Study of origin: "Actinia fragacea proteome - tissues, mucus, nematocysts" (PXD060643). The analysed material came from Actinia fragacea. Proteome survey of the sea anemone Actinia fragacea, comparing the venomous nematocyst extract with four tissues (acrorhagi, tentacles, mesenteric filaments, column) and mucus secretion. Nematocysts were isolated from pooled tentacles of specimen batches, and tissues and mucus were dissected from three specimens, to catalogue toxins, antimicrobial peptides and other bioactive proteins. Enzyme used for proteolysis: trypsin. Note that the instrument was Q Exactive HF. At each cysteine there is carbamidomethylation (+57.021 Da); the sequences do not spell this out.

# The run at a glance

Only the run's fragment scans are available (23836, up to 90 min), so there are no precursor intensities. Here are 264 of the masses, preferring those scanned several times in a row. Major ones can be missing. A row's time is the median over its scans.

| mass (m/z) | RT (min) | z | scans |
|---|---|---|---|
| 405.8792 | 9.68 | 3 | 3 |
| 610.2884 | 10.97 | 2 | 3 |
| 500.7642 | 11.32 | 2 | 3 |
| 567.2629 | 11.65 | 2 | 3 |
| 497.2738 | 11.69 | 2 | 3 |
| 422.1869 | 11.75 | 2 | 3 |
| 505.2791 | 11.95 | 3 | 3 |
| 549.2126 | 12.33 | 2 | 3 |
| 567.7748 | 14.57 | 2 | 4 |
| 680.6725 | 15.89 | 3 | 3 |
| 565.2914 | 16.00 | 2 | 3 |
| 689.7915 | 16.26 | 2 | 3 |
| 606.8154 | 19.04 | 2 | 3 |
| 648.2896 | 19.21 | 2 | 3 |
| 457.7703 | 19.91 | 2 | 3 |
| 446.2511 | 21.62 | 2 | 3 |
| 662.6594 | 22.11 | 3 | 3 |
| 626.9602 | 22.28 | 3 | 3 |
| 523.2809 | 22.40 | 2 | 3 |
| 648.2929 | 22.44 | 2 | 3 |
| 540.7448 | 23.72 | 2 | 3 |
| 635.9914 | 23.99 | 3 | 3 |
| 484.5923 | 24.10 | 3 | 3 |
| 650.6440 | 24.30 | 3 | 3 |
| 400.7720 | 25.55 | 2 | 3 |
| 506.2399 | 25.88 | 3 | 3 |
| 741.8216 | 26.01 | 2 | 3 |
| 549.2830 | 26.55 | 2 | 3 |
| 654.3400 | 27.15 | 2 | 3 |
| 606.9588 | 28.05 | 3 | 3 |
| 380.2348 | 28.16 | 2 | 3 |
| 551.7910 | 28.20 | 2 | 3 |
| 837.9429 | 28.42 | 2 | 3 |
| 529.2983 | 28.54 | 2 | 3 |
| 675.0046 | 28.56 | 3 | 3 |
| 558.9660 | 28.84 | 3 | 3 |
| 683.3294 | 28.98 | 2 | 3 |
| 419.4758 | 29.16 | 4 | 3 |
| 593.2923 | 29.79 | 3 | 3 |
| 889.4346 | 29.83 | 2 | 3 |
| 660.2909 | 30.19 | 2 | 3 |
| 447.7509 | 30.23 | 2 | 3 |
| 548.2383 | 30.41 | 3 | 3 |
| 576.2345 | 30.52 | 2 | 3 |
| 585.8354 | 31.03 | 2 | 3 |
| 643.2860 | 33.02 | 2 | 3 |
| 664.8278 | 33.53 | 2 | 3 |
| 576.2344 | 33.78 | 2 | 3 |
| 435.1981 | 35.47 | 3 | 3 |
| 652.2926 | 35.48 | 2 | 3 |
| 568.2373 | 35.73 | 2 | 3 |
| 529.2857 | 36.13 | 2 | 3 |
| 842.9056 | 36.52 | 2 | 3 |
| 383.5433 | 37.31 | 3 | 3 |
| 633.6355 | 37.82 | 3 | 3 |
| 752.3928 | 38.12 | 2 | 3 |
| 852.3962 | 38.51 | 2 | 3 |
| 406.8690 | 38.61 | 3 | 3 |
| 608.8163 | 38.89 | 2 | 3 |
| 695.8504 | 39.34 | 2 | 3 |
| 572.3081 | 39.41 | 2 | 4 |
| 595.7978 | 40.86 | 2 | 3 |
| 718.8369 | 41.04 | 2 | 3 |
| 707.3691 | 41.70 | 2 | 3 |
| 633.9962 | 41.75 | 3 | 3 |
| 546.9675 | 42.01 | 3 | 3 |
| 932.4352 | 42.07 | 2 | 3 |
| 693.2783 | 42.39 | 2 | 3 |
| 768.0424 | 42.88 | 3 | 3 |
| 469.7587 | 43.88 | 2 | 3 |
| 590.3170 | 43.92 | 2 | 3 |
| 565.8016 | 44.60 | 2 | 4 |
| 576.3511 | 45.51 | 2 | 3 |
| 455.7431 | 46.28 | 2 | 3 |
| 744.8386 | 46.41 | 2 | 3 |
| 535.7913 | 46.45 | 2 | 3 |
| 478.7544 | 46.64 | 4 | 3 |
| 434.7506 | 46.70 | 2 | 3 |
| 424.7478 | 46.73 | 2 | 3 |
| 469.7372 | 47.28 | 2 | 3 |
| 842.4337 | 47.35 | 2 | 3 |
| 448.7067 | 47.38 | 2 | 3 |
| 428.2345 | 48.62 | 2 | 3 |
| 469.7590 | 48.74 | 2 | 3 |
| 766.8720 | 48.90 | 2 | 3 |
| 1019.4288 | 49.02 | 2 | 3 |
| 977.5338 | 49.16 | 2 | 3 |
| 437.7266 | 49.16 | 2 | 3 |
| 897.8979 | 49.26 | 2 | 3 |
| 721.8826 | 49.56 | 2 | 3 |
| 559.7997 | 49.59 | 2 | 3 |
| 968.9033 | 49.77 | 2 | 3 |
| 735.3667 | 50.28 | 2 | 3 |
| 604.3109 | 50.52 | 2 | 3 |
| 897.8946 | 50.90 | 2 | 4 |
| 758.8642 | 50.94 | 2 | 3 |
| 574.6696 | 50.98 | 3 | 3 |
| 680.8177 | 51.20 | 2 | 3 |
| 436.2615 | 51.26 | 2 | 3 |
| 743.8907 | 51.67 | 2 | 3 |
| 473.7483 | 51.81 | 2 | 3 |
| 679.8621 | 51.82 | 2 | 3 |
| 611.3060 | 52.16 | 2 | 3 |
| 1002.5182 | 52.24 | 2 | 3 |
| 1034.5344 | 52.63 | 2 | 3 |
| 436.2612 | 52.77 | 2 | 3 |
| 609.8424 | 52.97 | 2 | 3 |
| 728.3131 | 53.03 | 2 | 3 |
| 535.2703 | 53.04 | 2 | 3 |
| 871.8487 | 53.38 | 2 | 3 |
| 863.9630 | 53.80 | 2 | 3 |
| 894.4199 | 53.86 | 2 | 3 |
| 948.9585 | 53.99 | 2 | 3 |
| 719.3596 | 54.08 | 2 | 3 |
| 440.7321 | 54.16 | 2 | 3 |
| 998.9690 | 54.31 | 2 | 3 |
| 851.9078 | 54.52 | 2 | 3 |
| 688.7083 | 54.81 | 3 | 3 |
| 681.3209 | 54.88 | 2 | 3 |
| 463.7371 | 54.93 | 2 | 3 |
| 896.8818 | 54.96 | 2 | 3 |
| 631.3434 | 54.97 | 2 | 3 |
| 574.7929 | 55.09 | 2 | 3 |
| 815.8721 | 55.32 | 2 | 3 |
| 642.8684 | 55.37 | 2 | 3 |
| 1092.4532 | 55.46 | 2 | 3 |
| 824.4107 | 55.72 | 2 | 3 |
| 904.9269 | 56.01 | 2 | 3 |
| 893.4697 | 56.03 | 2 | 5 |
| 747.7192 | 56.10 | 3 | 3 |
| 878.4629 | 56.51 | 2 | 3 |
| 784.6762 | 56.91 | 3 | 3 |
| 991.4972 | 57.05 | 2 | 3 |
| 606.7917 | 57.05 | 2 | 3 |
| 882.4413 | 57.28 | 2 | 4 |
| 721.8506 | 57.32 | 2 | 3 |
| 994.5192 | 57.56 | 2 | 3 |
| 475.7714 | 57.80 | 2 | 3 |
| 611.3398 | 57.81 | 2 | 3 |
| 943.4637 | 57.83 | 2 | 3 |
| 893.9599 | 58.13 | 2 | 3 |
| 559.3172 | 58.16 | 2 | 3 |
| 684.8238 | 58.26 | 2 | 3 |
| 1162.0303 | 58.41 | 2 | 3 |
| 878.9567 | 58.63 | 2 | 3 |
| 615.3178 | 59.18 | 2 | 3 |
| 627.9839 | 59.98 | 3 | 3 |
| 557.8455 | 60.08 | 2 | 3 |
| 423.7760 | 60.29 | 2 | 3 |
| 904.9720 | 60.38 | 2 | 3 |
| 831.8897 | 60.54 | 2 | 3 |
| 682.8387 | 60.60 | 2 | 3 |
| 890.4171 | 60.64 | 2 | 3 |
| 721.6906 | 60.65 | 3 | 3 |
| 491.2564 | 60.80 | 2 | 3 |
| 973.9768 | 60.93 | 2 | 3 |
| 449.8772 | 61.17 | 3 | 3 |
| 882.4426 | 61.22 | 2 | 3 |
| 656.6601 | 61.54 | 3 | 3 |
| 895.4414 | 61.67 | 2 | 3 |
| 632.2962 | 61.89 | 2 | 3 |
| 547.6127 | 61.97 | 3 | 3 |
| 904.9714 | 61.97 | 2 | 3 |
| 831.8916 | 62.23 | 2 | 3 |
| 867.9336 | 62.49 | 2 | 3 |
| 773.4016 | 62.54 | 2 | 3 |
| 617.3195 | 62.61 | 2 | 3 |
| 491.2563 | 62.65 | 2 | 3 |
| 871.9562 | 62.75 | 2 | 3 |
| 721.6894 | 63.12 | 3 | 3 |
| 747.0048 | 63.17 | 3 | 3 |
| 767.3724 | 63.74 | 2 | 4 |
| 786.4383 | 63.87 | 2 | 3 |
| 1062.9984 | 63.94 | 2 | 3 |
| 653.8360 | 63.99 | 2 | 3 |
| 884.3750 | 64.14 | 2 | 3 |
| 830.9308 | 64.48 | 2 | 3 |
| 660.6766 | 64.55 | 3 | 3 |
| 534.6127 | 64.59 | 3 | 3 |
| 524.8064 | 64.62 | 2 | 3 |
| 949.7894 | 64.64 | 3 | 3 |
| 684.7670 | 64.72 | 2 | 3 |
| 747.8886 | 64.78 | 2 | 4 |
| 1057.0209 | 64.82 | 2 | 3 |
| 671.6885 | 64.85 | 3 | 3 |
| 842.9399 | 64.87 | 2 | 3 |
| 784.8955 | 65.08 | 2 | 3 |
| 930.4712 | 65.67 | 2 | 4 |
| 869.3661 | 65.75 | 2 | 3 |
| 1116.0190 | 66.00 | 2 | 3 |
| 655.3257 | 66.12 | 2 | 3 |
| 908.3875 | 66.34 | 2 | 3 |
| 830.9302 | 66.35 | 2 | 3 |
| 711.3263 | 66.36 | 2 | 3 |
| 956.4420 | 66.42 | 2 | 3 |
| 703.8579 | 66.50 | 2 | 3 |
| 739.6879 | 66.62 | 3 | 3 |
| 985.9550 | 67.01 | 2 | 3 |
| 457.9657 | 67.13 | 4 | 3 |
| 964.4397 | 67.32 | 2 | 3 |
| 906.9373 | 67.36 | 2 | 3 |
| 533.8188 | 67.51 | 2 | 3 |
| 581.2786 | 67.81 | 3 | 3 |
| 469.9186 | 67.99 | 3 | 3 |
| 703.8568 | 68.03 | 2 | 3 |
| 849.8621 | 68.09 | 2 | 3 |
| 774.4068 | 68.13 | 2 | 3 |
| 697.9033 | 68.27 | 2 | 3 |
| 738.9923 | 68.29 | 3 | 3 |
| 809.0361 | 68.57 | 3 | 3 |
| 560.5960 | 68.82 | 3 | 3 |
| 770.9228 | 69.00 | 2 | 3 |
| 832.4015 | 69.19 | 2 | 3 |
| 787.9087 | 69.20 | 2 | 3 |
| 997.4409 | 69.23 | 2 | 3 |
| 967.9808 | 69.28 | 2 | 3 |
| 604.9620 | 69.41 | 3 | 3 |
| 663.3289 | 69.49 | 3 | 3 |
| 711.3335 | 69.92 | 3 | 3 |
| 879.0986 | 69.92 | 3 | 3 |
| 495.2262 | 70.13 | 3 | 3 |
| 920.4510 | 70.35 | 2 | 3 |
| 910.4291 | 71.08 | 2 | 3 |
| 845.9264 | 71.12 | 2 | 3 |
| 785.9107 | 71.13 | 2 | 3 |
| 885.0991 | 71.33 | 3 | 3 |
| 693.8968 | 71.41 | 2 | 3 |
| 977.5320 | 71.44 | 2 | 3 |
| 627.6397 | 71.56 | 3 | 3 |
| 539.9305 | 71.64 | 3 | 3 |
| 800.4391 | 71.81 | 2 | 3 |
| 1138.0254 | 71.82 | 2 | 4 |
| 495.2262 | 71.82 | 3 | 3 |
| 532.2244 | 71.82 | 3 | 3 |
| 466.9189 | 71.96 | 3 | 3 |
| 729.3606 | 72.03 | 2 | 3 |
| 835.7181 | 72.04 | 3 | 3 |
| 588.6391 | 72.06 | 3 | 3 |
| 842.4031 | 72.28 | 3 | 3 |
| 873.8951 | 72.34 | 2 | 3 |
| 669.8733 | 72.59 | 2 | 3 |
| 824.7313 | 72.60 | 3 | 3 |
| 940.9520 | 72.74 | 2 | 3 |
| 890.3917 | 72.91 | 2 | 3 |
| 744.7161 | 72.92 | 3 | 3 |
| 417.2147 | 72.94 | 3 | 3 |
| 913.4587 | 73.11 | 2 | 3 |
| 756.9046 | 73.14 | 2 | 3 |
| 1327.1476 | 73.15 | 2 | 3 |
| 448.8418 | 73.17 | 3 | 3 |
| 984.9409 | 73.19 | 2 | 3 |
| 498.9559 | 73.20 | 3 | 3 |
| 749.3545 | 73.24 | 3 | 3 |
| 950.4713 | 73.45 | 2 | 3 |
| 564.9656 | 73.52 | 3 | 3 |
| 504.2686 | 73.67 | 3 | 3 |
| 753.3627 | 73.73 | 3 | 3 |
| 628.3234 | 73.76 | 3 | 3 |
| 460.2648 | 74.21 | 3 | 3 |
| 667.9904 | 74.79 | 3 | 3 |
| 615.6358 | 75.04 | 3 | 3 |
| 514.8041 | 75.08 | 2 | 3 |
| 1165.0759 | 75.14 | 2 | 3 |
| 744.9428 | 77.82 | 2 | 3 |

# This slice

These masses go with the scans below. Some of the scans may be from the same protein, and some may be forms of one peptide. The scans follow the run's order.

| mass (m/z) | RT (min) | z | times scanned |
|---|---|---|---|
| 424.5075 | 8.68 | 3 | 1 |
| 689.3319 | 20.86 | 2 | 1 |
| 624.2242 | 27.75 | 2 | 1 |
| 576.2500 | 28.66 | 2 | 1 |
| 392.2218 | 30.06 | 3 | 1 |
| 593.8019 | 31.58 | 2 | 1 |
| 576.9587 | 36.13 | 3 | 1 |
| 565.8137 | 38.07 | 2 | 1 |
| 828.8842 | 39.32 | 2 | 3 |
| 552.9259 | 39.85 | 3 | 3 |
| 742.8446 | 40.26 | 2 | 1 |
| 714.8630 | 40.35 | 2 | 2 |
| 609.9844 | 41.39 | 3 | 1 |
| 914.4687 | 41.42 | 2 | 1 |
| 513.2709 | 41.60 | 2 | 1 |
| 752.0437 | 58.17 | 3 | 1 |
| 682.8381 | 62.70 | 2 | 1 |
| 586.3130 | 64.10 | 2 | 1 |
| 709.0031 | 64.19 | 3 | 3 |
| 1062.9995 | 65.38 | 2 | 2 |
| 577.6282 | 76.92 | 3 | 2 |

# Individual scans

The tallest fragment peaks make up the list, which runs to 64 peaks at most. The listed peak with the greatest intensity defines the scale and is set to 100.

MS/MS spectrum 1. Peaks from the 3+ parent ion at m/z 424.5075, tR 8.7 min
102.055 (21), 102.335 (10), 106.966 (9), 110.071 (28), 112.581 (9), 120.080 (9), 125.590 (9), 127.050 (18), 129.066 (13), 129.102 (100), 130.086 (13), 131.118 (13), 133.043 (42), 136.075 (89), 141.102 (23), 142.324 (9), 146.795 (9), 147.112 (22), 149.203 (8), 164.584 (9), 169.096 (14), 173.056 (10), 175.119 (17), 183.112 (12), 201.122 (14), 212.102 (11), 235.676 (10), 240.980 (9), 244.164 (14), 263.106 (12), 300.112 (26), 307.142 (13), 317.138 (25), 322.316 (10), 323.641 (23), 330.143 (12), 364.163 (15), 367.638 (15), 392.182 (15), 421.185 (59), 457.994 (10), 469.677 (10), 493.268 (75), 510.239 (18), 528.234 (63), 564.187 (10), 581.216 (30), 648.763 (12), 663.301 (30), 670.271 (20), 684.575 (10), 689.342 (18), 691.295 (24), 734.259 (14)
Candidate sequences:
1. CRPNYCGGCK (0.99)
Explained peaks: 147.112 [y1]; 307.142 [y2]; 364.163 [y3]; 421.185 [y4]; 581.216 [y5]; 317.138 [b2]; 528.234 [b4]; 691.295 [b5]; 129.102 [y1-H2O]; 130.086 [y1-NH3]; 564.187 [y5-NH3]; 469.677 [y8-NH3 2+]; 300.112 [b2-NH3]; 133.043 [a1]; 663.301 [a5]; 136.075 [Y immonium]

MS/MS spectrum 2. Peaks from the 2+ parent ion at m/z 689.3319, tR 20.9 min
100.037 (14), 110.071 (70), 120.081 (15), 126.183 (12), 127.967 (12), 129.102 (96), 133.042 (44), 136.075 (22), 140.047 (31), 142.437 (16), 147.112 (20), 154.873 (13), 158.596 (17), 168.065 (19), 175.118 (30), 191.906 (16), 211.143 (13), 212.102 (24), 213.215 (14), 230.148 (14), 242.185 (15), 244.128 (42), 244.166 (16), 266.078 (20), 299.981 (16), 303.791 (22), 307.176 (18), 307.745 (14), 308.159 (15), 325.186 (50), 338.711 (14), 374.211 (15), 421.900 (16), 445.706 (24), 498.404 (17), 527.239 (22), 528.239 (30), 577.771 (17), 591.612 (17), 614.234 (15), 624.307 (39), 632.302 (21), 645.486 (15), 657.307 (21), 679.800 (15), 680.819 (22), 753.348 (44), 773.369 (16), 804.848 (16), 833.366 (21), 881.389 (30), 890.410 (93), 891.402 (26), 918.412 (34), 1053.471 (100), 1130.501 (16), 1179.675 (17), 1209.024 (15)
Candidate sequences:
1. NPIYHEAGSAYR (0.99)
Explained peaks: 175.118 [y1]; 624.307 [y6]; 753.348 [y7]; 890.410 [y8]; 445.706 [y8 2+]; 1053.471 [y9]; 527.239 [y9 2+]; 632.302 [y11 2+]; 212.102 [b2]; 325.186 [b3]; 307.176 [b3-H2O]; 308.159 [b3-NH3]; 680.819 [precursor-NH3 2+]; 110.071 [H immonium]; 136.075 [Y immonium]

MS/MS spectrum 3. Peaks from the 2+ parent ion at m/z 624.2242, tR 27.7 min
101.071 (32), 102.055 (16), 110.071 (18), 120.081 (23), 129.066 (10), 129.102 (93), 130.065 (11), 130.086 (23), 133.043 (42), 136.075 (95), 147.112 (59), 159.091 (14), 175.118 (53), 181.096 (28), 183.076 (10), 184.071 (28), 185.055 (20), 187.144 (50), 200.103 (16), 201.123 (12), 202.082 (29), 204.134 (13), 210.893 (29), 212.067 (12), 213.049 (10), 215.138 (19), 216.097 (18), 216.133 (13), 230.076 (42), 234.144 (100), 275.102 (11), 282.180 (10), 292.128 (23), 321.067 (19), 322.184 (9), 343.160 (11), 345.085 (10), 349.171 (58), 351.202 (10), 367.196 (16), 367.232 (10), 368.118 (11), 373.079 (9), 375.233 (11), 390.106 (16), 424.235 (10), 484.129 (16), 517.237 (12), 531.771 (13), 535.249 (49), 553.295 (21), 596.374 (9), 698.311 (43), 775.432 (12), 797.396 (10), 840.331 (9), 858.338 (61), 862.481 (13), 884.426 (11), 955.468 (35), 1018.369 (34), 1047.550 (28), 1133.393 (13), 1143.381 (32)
Candidate sequences:
1. NDCCYWDSK (0.99)
Explained peaks: 147.112 [y1]; 234.144 [y2]; 349.171 [y3]; 535.249 [y4]; 698.311 [y5]; 858.338 [y6]; 1018.369 [y7]; 1133.393 [y8]; 230.076 [b2]; 390.106 [b3]; 129.102 [y1-H2O]; 130.086 [y1-NH3]; 216.133 [y2-H2O]; 517.237 [y4-H2O]; 840.331 [y6-H2O]; 212.067 [b2-H2O]; 213.049 [b2-NH3]; 373.079 [b3-NH3]; 202.082 [a2]; 321.067 [internal CC]; 484.129 [internal CCY]; 133.043 [C(cam) immonium]; 136.075 [Y immonium]; 159.091 [W immonium]

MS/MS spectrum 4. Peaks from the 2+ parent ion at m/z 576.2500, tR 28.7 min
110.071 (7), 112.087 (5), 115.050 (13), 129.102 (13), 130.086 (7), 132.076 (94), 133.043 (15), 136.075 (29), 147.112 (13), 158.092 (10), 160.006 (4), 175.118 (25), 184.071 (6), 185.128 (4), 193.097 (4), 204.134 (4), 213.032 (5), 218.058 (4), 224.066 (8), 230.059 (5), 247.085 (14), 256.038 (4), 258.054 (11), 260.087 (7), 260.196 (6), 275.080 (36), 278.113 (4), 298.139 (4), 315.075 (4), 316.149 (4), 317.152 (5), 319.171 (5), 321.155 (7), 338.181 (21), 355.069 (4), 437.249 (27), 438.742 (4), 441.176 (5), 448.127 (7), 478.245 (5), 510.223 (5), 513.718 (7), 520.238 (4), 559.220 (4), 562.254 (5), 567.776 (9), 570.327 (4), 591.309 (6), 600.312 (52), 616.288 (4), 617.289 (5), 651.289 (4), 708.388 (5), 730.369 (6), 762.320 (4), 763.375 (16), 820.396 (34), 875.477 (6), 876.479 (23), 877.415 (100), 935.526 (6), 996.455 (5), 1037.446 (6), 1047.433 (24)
Candidate sequences:
1. NCGGYYVYR (0.99)
Explained peaks: 175.118 [y1]; 338.181 [y2]; 437.249 [y3]; 600.312 [y4]; 763.375 [y5]; 820.396 [y6]; 877.415 [y7]; 1037.446 [y8]; 275.080 [b2]; 158.092 [y1-NH3]; 321.155 [y2-NH3]; 258.054 [b2-NH3]; 315.075 [b3-NH3]; 247.085 [a2]; 115.050 [internal GG]; 218.058 [internal CG]; 278.113 [internal GGY]; 441.176 [internal GGYY]; 112.087 [R-NH3 immonium]; 133.043 [C(cam) immonium]; 136.075 [Y immonium]

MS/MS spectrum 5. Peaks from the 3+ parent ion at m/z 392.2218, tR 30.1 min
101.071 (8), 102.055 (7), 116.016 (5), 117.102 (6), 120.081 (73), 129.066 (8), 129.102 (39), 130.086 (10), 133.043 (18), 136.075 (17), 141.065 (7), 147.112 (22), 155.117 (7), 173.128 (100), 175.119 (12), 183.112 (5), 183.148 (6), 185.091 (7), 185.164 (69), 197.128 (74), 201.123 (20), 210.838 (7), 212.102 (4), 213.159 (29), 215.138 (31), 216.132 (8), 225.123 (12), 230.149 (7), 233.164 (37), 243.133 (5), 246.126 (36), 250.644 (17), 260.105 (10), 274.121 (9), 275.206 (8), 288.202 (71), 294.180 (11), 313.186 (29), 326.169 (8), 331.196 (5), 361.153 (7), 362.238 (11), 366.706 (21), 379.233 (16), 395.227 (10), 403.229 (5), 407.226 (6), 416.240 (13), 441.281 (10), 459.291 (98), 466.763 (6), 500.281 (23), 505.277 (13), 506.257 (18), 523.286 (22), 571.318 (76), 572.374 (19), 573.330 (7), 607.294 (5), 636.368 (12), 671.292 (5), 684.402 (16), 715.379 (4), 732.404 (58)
Candidate sequences:
1. LETFLRMHK (0.65)
2. something unlisted (0.35)
Explained peaks: 147.112 [y1]; 571.318 [y4]; 684.402 [y5]; 416.240 [y6 2+]; 466.763 [y7 2+]; 243.133 [b2]; 129.102 [y1-H2O]; 130.086 [y1-NH3]; 225.123 [b2-H2O]; 326.169 [b3-H2O]; 506.257 [b8-NH3 2+]; 215.138 [a2]; 102.055 [E immonium]; 120.081 [F immonium]

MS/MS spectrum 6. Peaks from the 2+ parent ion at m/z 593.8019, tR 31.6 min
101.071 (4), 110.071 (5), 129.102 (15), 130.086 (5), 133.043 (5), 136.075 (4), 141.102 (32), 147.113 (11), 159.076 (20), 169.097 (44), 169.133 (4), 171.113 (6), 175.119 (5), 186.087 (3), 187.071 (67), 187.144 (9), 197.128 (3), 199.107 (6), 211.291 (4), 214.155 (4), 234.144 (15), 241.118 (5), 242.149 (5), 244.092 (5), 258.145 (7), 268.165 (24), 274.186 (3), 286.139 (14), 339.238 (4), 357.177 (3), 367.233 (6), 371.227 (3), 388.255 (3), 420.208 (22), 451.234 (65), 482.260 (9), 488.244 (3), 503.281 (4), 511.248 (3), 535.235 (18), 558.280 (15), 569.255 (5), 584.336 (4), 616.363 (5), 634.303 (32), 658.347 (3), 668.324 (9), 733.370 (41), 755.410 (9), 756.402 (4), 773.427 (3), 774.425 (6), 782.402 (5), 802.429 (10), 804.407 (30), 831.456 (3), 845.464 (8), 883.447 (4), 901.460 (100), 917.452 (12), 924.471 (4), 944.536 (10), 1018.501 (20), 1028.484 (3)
Candidate sequences:
1. DAVPAVVDGESK (0.99)
Explained peaks: 147.113 [y1]; 234.144 [y2]; 420.208 [y4]; 535.235 [y5]; 634.303 [y6]; 733.370 [y7]; 804.407 [y8]; 901.460 [y9]; 451.234 [y9 2+]; 187.071 [b2]; 286.139 [b3]; 129.102 [y1-H2O]; 130.086 [y1-NH3]; 883.447 [y9-H2O]; 159.076 [a2]; 258.145 [a3]; 141.102 [internal PA-CO]; 169.097 [internal PA]; 169.133 [internal VP-CO]; 171.113 [internal AV]; 197.128 [internal VP]; 268.165 [internal AVP]; 367.233 [internal VPAV]; 482.260 [internal PAVVD]

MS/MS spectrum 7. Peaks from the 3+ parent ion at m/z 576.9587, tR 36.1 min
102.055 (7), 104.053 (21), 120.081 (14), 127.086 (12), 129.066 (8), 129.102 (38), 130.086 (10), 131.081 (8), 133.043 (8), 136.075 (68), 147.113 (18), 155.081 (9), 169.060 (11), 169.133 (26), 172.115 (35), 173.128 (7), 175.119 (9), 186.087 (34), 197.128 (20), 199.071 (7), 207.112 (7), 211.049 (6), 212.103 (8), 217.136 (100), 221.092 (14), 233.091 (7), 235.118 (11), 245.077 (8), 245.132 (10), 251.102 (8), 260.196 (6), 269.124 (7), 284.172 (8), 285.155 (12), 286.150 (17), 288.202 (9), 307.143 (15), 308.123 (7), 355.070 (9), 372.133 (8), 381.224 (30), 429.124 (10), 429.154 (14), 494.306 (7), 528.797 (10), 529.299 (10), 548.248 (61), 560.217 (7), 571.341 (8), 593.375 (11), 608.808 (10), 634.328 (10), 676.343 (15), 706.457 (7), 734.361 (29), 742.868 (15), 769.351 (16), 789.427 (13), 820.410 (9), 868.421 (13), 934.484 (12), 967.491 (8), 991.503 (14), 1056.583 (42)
Candidate sequences:
1. MIGPNCPGIIKP[Oxidation]GACK (0.70)
2. something unlisted (0.30)
Explained peaks: 147.113 [y1]; 307.143 [y2]; 548.248 [y5]; 676.343 [y6]; 789.427 [y7]; 1056.583 [y10]; 528.797 [y10 2+]; 608.808 [y11 2+]; 742.868 [y14 2+]; 245.132 [b2]; 129.102 [y1-H2O]; 130.086 [y1-NH3]; 734.361 [y14-NH3 2+]; 217.136 [a2]; 269.124 [internal GPN]; 372.133 [internal PNC]; 429.154 [internal GPNC]; 104.053 [M immonium]; 133.043 [C(cam) immonium]; 529.299 [y10 2+ isotope]

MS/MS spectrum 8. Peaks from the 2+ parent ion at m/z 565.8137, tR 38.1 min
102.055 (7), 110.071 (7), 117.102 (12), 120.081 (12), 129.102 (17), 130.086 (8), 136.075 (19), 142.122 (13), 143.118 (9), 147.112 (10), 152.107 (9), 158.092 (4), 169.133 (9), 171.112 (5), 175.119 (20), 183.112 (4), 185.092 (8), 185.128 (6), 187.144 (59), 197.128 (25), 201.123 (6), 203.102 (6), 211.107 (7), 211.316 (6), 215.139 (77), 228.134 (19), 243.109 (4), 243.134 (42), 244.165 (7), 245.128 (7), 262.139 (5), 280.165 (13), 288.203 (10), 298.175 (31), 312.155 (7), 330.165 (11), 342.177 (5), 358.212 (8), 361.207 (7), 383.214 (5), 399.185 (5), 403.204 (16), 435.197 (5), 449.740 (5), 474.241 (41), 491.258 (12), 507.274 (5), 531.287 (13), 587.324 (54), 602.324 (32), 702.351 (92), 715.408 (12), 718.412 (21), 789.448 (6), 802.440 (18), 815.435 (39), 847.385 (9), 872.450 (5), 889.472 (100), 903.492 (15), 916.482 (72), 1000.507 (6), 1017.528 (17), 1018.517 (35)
Candidate sequences:
1. LTTLDLANNR (0.99)
Explained peaks: 175.119 [y1]; 403.204 [y3]; 474.241 [y4]; 587.324 [y5]; 702.351 [y6]; 815.435 [y7]; 916.482 [y8]; 1017.528 [y9]; 215.139 [b2]; 158.092 [y1-NH3]; 449.740 [y8-H2O 2+]; 1000.507 [y9-NH3]; 197.128 [b2-H2O]; 298.175 [b3-H2O]; 187.144 [a2]; 185.092 [internal TT-H2O]; 185.128 [internal LA]; 203.102 [internal TT]; 312.155 [internal TLD-H2O]; 330.165 [internal TLD]

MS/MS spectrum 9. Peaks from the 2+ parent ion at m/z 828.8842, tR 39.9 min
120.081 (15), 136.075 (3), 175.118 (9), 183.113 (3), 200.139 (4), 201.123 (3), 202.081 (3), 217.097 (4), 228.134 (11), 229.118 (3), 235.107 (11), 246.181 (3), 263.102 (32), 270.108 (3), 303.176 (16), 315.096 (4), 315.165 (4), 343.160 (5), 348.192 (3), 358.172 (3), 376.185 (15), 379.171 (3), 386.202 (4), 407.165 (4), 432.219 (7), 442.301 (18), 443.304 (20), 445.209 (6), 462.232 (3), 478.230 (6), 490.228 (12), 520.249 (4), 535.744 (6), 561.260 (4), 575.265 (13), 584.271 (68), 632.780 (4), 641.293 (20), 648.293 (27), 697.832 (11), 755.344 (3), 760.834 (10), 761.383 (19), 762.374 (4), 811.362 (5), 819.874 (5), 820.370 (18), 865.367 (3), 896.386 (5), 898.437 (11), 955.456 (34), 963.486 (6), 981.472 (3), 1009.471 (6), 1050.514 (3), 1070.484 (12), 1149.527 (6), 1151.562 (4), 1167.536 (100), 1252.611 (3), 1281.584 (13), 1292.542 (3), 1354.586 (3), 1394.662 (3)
Candidate sequences:
1. FDLNPDGHLSEEQR (0.99)
Explained peaks: 175.118 [y1]; 303.176 [y2]; 432.219 [y3]; 561.260 [y4]; 648.293 [y5]; 761.383 [y6]; 898.437 [y7]; 955.456 [y8]; 478.230 [y8 2+]; 1070.484 [y9]; 535.744 [y9 2+]; 1167.536 [y10]; 584.271 [y10 2+]; 1281.584 [y11]; 641.293 [y11 2+]; 1394.662 [y12]; 697.832 [y12 2+]; 755.344 [y13 2+]; 263.102 [b2]; 376.185 [b3]; 490.228 [b4]; 896.386 [b8]; 1009.471 [b9]; 1354.586 [b12]; 1149.527 [y10-H2O]; 575.265 [y10-H2O 2+]; 632.780 [y11-NH3 2+]; 358.172 [b3-H2O]; 235.107 [a2]; 348.192 [a3]; 462.232 [a4]; 981.472 [a9]; 819.874 [precursor-H2O 2+]; 820.370 [precursor-NH3 2+]; 183.113 [internal LS-H2O]; 200.139 [internal LN-CO]; 201.123 [internal LS]; 228.134 [internal LN]; 229.118 [internal DL]; 270.108 [internal PDG]; 343.160 [internal DLN]; 407.165 [internal PDGH]; 520.249 [internal PDGHL]; 120.081 [F immonium]

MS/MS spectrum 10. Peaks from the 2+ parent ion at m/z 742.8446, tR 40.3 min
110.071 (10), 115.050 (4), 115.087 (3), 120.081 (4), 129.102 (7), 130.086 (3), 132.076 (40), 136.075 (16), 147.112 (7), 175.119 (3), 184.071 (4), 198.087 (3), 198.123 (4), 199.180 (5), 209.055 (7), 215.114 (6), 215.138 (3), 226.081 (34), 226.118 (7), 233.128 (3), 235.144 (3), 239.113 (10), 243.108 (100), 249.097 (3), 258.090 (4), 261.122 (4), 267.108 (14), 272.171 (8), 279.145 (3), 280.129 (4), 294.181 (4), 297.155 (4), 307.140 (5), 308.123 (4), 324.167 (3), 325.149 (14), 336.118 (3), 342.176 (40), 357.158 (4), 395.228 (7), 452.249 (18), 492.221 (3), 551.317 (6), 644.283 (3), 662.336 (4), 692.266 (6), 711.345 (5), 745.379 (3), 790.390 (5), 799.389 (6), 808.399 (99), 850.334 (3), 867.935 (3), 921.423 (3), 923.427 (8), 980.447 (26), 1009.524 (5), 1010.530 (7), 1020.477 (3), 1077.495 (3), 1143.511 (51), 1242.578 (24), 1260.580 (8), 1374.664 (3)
Candidate sequences:
1. NQVYGDPCVGTFK (0.99)
Explained peaks: 147.112 [y1]; 294.181 [y2]; 395.228 [y3]; 452.249 [y4]; 551.317 [y5]; 711.345 [y6]; 808.399 [y7]; 923.427 [y8]; 980.447 [y9]; 1143.511 [y10]; 1242.578 [y11]; 243.108 [b2]; 342.176 [b3]; 129.102 [y1-H2O]; 130.086 [y1-NH3]; 790.390 [y7-H2O]; 226.081 [b2-NH3]; 324.167 [b3-H2O]; 325.149 [b3-NH3]; 215.114 [a2]; 258.090 [internal PC]; 336.118 [internal YGD]; 357.158 [internal PCV]; 120.081 [F immonium]; 136.075 [Y immonium]
Likely interfering peptide: HEPQPYVSYNPIHGTDIEK (3+, m/z 742.02): 267.108 [b2]; 492.221 [b4]; 662.336 [y6]; 799.389 [y7]; 1009.524 [y9]

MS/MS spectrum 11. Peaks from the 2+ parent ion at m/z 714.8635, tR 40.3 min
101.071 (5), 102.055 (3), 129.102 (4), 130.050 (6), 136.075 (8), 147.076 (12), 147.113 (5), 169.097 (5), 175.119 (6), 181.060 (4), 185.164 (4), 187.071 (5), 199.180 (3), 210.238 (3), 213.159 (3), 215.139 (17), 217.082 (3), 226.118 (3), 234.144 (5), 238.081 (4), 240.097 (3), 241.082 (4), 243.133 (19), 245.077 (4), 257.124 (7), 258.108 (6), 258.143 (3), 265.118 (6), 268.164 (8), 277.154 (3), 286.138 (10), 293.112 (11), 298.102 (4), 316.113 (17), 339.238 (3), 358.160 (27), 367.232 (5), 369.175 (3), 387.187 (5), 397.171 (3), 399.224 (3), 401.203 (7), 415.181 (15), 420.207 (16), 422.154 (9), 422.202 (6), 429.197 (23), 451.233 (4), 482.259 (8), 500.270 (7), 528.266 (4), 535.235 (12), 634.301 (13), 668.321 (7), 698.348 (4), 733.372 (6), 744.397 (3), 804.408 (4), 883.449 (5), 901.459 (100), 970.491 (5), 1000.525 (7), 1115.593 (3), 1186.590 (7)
Relative to scan 6, this peptide measures about 242.12 Da heavier. Recurring here: that scan's y2, y4, y5, y6, y7, y8, y9 and y9 2+. Moved by the same mass: scan 6's b2 to 429.197 (b4 here), b3 to 528.266 (b5 here).
Candidate sequences:
1. IEDAVPAVVDGESK (0.99)
Explained peaks: 147.113 [y1]; 234.144 [y2]; 420.207 [y4]; 535.235 [y5]; 634.301 [y6]; 733.372 [y7]; 804.408 [y8]; 901.459 [y9]; 451.233 [y9 2+]; 1000.525 [y10]; 1186.590 [y12]; 243.133 [b2]; 358.160 [b3]; 429.197 [b4]; 528.266 [b5]; 129.102 [y1-H2O]; 883.449 [y9-H2O]; 215.139 [a2]; 401.203 [a4]; 500.270 [a5]; 169.097 [internal PA]; 187.071 [internal DA]; 217.082 [internal ES]; 245.077 [internal ED]; 268.164 [internal AVP]; 286.138 [internal DAV]; 298.102 [internal EDA-H2O]; 316.113 [internal EDA]; 367.232 [internal VPAV]; 415.181 [internal EDAV]; 482.259 [internal PAVVD]; 102.055 [E immonium]

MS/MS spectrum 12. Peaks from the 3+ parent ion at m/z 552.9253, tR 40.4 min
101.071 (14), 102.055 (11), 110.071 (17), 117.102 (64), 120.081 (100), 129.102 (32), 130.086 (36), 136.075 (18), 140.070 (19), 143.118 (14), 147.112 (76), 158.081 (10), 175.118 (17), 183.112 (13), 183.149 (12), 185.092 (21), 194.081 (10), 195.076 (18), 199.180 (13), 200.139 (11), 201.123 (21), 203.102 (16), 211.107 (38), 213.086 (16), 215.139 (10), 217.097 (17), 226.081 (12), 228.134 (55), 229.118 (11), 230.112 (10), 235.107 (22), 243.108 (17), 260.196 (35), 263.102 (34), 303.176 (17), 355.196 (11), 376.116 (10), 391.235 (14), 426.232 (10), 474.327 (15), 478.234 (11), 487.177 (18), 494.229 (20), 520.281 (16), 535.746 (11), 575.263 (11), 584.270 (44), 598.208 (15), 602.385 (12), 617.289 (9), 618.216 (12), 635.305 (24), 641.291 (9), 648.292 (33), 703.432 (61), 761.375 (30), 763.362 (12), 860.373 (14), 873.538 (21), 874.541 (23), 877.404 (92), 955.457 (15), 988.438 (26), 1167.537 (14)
The same neutral mass as scan 9, in a different charge state. The peaks in common include scan 9's y5, y6, y8, y8 2+, y9 2+, y10, y10 2+ and y11 2+.
Candidate sequences:
1. FDLNPDGHLSEEQR (0.99)
Explained peaks: 175.118 [y1]; 303.176 [y2]; 648.292 [y5]; 761.375 [y6]; 955.457 [y8]; 478.234 [y8 2+]; 535.746 [y9 2+]; 1167.537 [y10]; 584.270 [y10 2+]; 641.291 [y11 2+]; 263.102 [b2]; 575.263 [y10-H2O 2+]; 235.107 [a2]; 101.071 [Q immonium]; 102.055 [E immonium]; 110.071 [H immonium]; 120.081 [F immonium]

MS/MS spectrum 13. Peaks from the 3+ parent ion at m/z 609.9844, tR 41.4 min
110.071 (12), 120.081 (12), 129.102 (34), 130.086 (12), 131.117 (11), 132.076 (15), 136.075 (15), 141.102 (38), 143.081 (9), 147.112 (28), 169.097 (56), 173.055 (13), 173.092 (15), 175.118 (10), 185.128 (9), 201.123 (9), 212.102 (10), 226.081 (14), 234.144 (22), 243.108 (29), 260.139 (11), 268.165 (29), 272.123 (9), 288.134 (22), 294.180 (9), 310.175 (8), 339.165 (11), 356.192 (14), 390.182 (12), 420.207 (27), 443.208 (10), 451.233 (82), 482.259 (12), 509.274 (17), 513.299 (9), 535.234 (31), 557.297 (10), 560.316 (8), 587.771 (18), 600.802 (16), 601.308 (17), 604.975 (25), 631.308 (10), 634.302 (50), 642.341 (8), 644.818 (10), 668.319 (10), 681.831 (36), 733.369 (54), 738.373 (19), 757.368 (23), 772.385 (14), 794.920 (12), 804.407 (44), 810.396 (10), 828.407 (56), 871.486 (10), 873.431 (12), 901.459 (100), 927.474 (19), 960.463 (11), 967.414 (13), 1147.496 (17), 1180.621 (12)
Compared with scan 11, this peptide measures about 399.22 Da heavier. Shared peaks include that scan's y2, y4, y5, y6, y7, y8, y9 and y9 2+. Shifted by that mass: scan 11's b2 to 642.341 (b6 here), b3 to 757.368 (b7 here), b4 to 828.407 (b8 here), b5 to 927.474 (b9 here).
Candidate sequences:
1. AAEKIEDAVPAVVDGESK (0.99)
Explained peaks: 147.112 [y1]; 234.144 [y2]; 420.207 [y4]; 535.234 [y5]; 634.302 [y6]; 733.369 [y7]; 804.407 [y8]; 901.459 [y9]; 451.233 [y9 2+]; 143.081 [b2]; 272.123 [b3]; 513.299 [b5]; 642.341 [b6]; 757.368 [b7]; 828.407 [b8]; 927.474 [b9]; 129.102 [y1-H2O]; 130.086 [y1-NH3]; 173.092 [y3-H2O 2+]; 810.396 [b8-H2O]; 141.102 [internal PA-CO]; 169.097 [internal PA]; 173.055 [internal DG]; 268.165 [internal AVP]; 482.259 [internal PAVVD]

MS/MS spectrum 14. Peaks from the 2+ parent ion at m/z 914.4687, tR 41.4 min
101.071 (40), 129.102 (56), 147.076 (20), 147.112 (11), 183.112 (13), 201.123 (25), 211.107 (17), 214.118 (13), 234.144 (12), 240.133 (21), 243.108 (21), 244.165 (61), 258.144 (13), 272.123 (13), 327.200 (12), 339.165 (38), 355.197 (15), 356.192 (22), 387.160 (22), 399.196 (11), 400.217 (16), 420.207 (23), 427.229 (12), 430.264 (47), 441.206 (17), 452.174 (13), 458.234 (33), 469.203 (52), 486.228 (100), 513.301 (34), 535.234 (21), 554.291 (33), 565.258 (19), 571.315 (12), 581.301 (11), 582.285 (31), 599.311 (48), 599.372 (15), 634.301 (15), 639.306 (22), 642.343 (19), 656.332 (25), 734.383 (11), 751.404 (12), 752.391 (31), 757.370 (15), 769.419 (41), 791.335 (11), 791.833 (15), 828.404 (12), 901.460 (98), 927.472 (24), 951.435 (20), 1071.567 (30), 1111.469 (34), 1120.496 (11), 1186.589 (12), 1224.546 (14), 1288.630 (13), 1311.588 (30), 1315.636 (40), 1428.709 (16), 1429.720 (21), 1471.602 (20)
The same neutral mass as scan 13, in a different charge state and at about the same time. Shared peaks include that scan's b8, b9, y1, y2, y4, y5, y6 and y9.
Candidate sequences:
1. AAEKIEDAVPAVVDGESK (0.99)
Explained peaks: 147.112 [y1]; 234.144 [y2]; 420.207 [y4]; 535.234 [y5]; 634.301 [y6]; 901.460 [y9]; 1071.567 [y11]; 1186.589 [y12]; 1315.636 [y13]; 1428.709 [y14]; 272.123 [b3]; 400.217 [b4]; 513.301 [b5]; 642.343 [b6]; 757.370 [b7]; 828.404 [b8]; 927.472 [b9]; 129.102 [y1-H2O]; 1429.720 [y14 isotope]

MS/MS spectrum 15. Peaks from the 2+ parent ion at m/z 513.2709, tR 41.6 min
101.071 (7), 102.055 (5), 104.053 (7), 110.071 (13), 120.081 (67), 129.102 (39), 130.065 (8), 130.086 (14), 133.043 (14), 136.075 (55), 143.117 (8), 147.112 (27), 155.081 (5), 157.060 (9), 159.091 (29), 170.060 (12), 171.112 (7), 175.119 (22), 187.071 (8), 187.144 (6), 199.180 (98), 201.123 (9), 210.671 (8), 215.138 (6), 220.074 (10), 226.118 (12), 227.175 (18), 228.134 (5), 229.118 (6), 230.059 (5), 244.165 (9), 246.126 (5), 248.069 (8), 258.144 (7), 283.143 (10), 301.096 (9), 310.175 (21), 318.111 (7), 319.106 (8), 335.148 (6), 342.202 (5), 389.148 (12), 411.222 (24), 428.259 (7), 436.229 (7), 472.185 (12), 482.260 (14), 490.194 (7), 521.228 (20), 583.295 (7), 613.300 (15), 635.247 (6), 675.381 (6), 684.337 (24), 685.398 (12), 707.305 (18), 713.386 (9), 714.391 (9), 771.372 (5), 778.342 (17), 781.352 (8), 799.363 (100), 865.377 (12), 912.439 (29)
Candidate sequences:
1. LLDAMATYK (0.99)
Explained peaks: 147.112 [y1]; 310.175 [y2]; 411.222 [y3]; 482.260 [y4]; 613.300 [y5]; 684.337 [y6]; 799.363 [y7]; 912.439 [y8]; 227.175 [b2]; 342.202 [b3]; 129.102 [y1-H2O]; 130.086 [y1-NH3]; 781.352 [y7-H2O]; 199.180 [a2]; 187.071 [internal DA]; 201.123 [internal LD-CO]; 229.118 [internal LD]; 318.111 [internal DAM]; 389.148 [internal DAMA]; 104.053 [M immonium]; 136.075 [Y immonium]

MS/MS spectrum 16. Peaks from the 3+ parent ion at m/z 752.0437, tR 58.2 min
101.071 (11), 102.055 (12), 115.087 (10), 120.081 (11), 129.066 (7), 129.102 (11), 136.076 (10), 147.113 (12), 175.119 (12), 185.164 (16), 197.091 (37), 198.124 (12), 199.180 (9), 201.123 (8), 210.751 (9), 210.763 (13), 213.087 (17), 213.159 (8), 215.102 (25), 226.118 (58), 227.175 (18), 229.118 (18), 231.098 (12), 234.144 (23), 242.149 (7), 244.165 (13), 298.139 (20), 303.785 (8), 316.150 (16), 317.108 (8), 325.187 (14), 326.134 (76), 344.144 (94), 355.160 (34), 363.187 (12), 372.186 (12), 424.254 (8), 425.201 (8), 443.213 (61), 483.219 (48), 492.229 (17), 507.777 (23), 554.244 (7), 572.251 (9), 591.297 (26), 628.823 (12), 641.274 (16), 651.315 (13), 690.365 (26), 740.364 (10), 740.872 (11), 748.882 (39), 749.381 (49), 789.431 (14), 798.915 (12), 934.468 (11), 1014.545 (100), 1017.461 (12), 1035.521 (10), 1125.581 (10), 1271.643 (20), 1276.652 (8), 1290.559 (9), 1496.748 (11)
Candidate sequences:
1. [Acetyl]-ATEVESVPQEQPQVVVEESK (0.99)
Explained peaks: 147.113 [y1]; 234.144 [y2]; 363.187 [y3]; 492.229 [y4]; 591.297 [y5]; 690.365 [y6]; 789.431 [y7]; 1014.545 [y9]; 507.777 [y9 2+]; 1271.643 [y11]; 1496.748 [y13]; 748.882 [y13 2+]; 215.102 [b2]; 344.144 [b3]; 443.213 [b4]; 572.251 [b5]; 129.102 [y1-H2O]; 1125.581 [y10-NH3]; 740.364 [y13-NH3 2+]; 197.091 [b2-H2O]; 326.134 [b3-H2O]; 425.201 [b4-H2O]; 554.244 [b5-H2O]; 641.274 [b6-H2O]; 316.150 [a3]; 198.124 [internal PQ-CO]; 201.123 [internal EV-CO]; 213.087 [internal TE-H2O]; 226.118 [internal PQ]; 229.118 [internal EV]; 231.098 [internal TE]; 325.187 [internal VPQ]; 355.160 [internal PQE]; 424.254 [internal PQVV]; 483.219 [internal PQEQ]; 101.071 [Q immonium]; 102.055 [E immonium]; 740.872 [y13-NH3 2+ isotope]; 749.381 [y13 2+ isotope]

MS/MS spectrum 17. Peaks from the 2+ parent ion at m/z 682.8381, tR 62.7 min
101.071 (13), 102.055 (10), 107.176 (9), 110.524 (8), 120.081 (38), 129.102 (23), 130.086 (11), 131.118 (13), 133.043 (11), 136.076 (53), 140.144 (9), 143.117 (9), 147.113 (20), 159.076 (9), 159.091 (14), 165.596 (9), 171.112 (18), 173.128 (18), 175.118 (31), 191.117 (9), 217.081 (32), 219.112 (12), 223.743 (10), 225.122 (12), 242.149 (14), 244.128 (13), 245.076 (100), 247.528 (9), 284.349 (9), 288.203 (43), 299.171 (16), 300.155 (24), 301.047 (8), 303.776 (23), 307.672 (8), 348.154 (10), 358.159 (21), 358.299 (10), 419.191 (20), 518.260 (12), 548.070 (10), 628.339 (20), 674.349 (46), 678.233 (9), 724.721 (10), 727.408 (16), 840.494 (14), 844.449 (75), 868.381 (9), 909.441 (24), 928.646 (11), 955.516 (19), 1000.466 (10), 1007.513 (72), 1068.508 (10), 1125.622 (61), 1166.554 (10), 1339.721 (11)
Candidate sequences:
1. DEIYGIAEADLR (0.99)
Explained peaks: 175.118 [y1]; 288.203 [y2]; 674.349 [y6]; 844.449 [y8]; 1007.513 [y9]; 245.076 [b2]; 358.159 [b3]; 217.081 [a2]; 143.117 [internal GI-CO]; 171.112 [internal GI]; 242.149 [internal GIA]; 300.155 [internal ADL]; 102.055 [E immonium]; 136.076 [Y immonium]

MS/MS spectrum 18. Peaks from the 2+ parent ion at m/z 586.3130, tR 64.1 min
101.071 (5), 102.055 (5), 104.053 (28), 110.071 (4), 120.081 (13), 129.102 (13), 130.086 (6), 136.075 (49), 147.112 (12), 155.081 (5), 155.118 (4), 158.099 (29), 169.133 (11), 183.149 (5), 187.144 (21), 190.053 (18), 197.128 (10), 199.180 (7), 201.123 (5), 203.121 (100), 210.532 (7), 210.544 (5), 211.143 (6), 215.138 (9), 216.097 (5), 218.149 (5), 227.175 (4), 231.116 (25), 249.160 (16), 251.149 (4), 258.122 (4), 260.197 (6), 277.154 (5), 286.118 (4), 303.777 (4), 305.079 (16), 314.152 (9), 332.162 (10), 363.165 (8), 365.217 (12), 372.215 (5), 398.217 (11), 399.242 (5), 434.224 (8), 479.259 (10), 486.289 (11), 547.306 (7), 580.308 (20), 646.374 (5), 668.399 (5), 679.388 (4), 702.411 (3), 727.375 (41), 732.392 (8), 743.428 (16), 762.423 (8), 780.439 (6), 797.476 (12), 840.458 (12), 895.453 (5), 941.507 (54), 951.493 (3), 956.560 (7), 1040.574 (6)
Candidate sequences:
1. MVTLFTNFAK (0.99)
Explained peaks: 147.112 [y1]; 218.149 [y2]; 365.217 [y3]; 479.259 [y4]; 580.308 [y5]; 727.375 [y6]; 840.458 [y7]; 941.507 [y8]; 1040.574 [y9]; 231.116 [b2]; 332.162 [b3]; 129.102 [y1-H2O]; 130.086 [y1-NH3]; 201.123 [y2-NH3]; 314.152 [b3-H2O]; 203.121 [a2]; 187.144 [internal TL-CO]; 197.128 [internal TL-H2O]; 215.138 [internal TL]; 216.097 [internal TN]; 363.165 [internal FTN]; 104.053 [M immonium]; 120.081 [F immonium]

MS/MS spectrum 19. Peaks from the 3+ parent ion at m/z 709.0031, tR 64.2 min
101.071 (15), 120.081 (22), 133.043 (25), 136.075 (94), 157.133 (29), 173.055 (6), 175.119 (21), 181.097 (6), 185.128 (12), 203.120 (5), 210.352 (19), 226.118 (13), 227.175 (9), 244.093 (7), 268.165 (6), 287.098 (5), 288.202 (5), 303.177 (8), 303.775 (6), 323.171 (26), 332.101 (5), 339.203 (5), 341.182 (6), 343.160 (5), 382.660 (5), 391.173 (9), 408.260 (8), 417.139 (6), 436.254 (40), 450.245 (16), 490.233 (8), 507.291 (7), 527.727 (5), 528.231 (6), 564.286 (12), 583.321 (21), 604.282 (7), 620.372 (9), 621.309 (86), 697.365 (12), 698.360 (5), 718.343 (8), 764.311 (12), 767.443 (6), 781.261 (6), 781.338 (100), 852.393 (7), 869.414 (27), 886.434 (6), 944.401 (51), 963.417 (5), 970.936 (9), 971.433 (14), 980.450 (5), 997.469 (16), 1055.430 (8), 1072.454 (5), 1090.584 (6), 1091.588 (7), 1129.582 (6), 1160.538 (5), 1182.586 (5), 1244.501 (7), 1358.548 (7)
Candidate sequences:
1. ALPPQIFNGDQYCGNFQR (0.99)
Explained peaks: 175.119 [y1]; 303.177 [y2]; 450.245 [y3]; 564.286 [y4]; 621.309 [y5]; 781.338 [y6]; 391.173 [y6 2+]; 944.401 [y7]; 1072.454 [y8]; 1244.501 [y10]; 1358.548 [y11]; 970.936 [y16 2+]; 185.128 [b2]; 507.291 [b5]; 620.372 [b6]; 767.443 [b7]; 604.282 [y5-NH3]; 764.311 [y6-NH3]; 382.660 [y6-NH3 2+]; 1055.430 [y8-NH3]; 157.133 [a2]; 173.055 [internal GD]; 226.118 [internal PQ]; 244.093 [internal DQ]; 287.098 [internal NGD]; 323.171 [internal PPQ]; 332.101 [internal CGN]; 339.203 [internal PQI]; 436.254 [internal LPPQ]; 583.321 [internal PPQIF]; 697.365 [internal PPQIFN]; 101.071 [Q immonium]; 120.081 [F immonium]; 133.043 [C(cam) immonium]; 136.075 [Y immonium]; 971.433 [y16 2+ isotope]

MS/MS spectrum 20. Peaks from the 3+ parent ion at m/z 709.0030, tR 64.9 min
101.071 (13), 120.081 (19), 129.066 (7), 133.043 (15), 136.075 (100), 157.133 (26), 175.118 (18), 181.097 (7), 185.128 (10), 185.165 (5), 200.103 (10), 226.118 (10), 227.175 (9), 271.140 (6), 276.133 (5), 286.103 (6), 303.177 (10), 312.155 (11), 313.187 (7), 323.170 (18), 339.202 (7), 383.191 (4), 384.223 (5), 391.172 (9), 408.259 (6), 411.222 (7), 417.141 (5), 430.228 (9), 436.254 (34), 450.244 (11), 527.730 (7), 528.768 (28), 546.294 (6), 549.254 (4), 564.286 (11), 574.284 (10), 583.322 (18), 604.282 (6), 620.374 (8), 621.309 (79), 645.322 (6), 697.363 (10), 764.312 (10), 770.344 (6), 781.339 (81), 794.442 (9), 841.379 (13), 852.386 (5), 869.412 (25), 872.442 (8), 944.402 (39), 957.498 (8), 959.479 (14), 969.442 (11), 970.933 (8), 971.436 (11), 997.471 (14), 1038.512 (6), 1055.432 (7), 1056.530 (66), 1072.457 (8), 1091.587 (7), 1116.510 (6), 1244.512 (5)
Same precursor as scan 19. Shared peaks include scan 19's y4, y5, y6, y6 2+, y7, y8, y10 and y16 2+.
Candidate sequences:
1. ALPPQIFNGDQYCGNFQR (0.99)
Explained peaks: 175.118 [y1]; 303.177 [y2]; 450.244 [y3]; 564.286 [y4]; 621.309 [y5]; 781.339 [y6]; 391.172 [y6 2+]; 944.402 [y7]; 1072.457 [y8]; 1244.512 [y10]; 970.933 [y16 2+]; 185.128 [b2]; 620.374 [b6]; 604.282 [y5-NH3]; 764.312 [y6-NH3]; 1055.432 [y8-NH3]; 157.133 [a2]; 226.118 [internal PQ]; 276.133 [internal FQ]; 323.170 [internal PPQ]; 339.202 [internal PQI]; 436.254 [internal LPPQ]; 583.322 [internal PPQIF]; 697.363 [internal PPQIFN]; 101.071 [Q immonium]; 120.081 [F immonium]; 133.043 [C(cam) immonium]; 136.075 [Y immonium]; 971.436 [y16 2+ isotope]

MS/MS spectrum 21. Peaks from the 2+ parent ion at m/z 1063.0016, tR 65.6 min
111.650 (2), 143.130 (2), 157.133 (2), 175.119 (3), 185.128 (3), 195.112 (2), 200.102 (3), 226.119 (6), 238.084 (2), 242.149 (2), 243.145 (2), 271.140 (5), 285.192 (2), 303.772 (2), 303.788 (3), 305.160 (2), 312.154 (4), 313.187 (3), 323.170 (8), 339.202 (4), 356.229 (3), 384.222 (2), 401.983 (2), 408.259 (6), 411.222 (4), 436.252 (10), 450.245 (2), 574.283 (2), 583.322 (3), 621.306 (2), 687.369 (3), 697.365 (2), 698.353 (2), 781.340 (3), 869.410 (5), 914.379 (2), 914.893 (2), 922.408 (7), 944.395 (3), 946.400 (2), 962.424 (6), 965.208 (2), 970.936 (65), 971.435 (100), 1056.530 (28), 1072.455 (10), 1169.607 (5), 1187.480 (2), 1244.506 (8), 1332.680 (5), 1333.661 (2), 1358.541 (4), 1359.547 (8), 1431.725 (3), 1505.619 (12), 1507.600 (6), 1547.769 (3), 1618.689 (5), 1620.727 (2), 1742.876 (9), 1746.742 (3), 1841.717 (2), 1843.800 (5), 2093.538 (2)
Same neutral mass as scan 19, in a different charge state. Recurring here: scan 19's y3, y5, y6, y7, y8, y10, y11 and y16 2+.
Candidate sequences:
1. ALPPQIFNGDQYCGNFQR (0.99)
Explained peaks: 175.119 [y1]; 450.245 [y3]; 621.306 [y5]; 781.340 [y6]; 944.395 [y7]; 1072.455 [y8]; 1187.480 [y9]; 1244.506 [y10]; 1358.541 [y11]; 1505.619 [y12]; 1618.689 [y13]; 1746.742 [y14]; 1843.800 [y15]; 922.408 [y15 2+]; 970.936 [y16 2+]; 185.128 [b2]; 962.424 [y16-NH3 2+]; 157.133 [a2]; 323.170 [internal PPQ]; 339.202 [internal PQI]; 436.252 [internal LPPQ]; 583.322 [internal PPQIF]; 697.365 [internal PPQIFN]; 971.435 [y16 2+ isotope]

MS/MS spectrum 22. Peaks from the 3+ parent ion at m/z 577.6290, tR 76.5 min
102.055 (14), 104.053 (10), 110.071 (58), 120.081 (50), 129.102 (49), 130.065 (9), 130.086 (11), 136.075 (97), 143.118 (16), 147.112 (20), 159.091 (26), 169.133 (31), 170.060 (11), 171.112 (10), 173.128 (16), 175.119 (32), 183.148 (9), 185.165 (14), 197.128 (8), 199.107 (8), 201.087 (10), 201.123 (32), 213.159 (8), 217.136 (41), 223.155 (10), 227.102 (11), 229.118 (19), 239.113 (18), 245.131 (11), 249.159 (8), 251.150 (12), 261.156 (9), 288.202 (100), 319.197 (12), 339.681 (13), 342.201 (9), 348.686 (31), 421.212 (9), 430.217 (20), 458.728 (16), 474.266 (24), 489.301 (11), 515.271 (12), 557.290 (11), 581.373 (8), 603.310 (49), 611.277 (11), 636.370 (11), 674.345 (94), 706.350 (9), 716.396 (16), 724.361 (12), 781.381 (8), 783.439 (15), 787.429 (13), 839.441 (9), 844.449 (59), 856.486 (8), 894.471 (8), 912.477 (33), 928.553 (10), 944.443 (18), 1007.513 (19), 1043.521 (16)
Compared with scan 17, this peptide measures about 366.20 Da heavier. Shared peaks include that scan's y1, y2, y6, y8 and y9. Moved by the same mass: scan 17's b2 to 611.277 (b5 here), b3 to 724.361 (b6 here).
Candidate sequences:
1. HTKDEIYGIAEADLR (0.99)
Explained peaks: 175.119 [y1]; 288.202 [y2]; 474.266 [y4]; 603.310 [y5]; 674.345 [y6]; 787.429 [y7]; 844.449 [y8]; 1007.513 [y9]; 239.113 [b2]; 611.277 [b5]; 724.361 [b6]; 944.443 [b8]; 706.350 [b6-H2O]; 143.118 [internal GI-CO]; 171.112 [internal GI]; 201.087 [internal AE]; 201.123 [internal DL-CO]; 229.118 [internal DL]; 102.055 [E immonium]; 110.071 [H immonium]; 136.075 [Y immonium]

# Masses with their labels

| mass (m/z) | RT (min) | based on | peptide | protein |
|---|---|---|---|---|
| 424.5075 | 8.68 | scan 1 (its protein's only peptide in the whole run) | CRPNYCGGCK | Uncharacterized protein LOC116299336 (A0A6P8I9C2) (rests on one peptide) |
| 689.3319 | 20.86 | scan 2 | NPIYHEAGSAYR | Protein phosphatase 1 regulatory subunit 7-like (A0A6P8IW43) |
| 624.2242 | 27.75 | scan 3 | NDCCYWDSK | Uncharacterized protein LOC116303469 (A0A6P8IRK1) |
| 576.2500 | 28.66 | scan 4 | NCGGYYVYR | Uncharacterized protein LOC116303469 (A0A6P8IRK1) |
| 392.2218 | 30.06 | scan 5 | LETFLRMHK (uncertain) | Failed axon connections homolog (A0A6P8HM51), if the peptide is right |
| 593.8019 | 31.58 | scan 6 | DAVPAVVDGESK | Failed axon connections homolog (A0A6P8HM51) |
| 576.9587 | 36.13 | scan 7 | MIGPNCPGIIKP[Oxidation]GACK (uncertain) | Succinate--CoA ligase [ADP/GDP-forming] subunit alpha, mitochondrial (A0A6P8J9G9), if the peptide is right |
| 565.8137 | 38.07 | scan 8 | LTTLDLANNR | Protein phosphatase 1 regulatory subunit 7-like (A0A6P8IW43) |
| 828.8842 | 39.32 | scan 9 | FDLNPDGHLSEEQR | Failed axon connections homolog (A0A6P8HM51) |
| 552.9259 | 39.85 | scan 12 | FDLNPDGHLSEEQR | Failed axon connections homolog (A0A6P8HM51) |
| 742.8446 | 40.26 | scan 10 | NQVYGDPCVGTFK | Uncharacterized protein LOC116303469 (A0A6P8IRK1) |
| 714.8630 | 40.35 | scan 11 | IEDAVPAVVDGESK | Failed axon connections homolog (A0A6P8HM51) |
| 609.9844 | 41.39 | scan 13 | AAEKIEDAVPAVVDGESK | Failed axon connections homolog (A0A6P8HM51) |
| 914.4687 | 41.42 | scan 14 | AAEKIEDAVPAVVDGESK | Failed axon connections homolog (A0A6P8HM51) |
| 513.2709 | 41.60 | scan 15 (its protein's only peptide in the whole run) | LLDAMATYK | beta-N-acetylhexosaminidase (A0A6P8IAC6) (rests on one peptide) |
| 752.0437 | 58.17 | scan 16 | [Acetyl]-ATEVESVPQEQPQVVVEESK | Failed axon connections homolog (A0A6P8HM51) |
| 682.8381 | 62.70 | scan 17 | DEIYGIAEADLR | Failed axon connections homolog (A0A6P8HM51) |
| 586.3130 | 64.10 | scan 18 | MVTLFTNFAK | Cholinesterase 1-like (A0A6P8HBL6) |
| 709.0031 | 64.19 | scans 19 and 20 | ALPPQIFNGDQYCGNFQR | SH3 domain-binding glutamic acid-rich-like protein (A0A6P8INB4) |
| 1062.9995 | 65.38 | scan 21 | ALPPQIFNGDQYCGNFQR | SH3 domain-binding glutamic acid-rich-like protein (A0A6P8INB4) |
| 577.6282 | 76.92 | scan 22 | HTKDEIYGIAEADLR | Failed axon connections homolog (A0A6P8HM51) |

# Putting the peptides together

- Scans 2 and 8: 2 peptides of Protein phosphatase 1 regulatory subunit 7-like (LOC116304666, A0A6P8IW43, Actinia tenebrosa). These scans cover residues 228-237 and 283-294 of its 313 residues.
- Scans 3, 4 and 10: 3 peptides of Uncharacterized protein LOC116303469 (LOC116303469, A0A6P8IRK1, Actinia tenebrosa). These scans cover residues 282-290, 295-303 and 602-614 of its 629 residues.
- Scans 6, 9, 11, 12, 13, 14, 16, 17 and 22: 7 peptides of Failed axon connections homolog (LOC116292858, A0A6P8HM51, Actinia tenebrosa). These scans cover residues 2-21, 38-55, 137-150 and 215-229 of its 402 residues. Scan 5 may belong here too.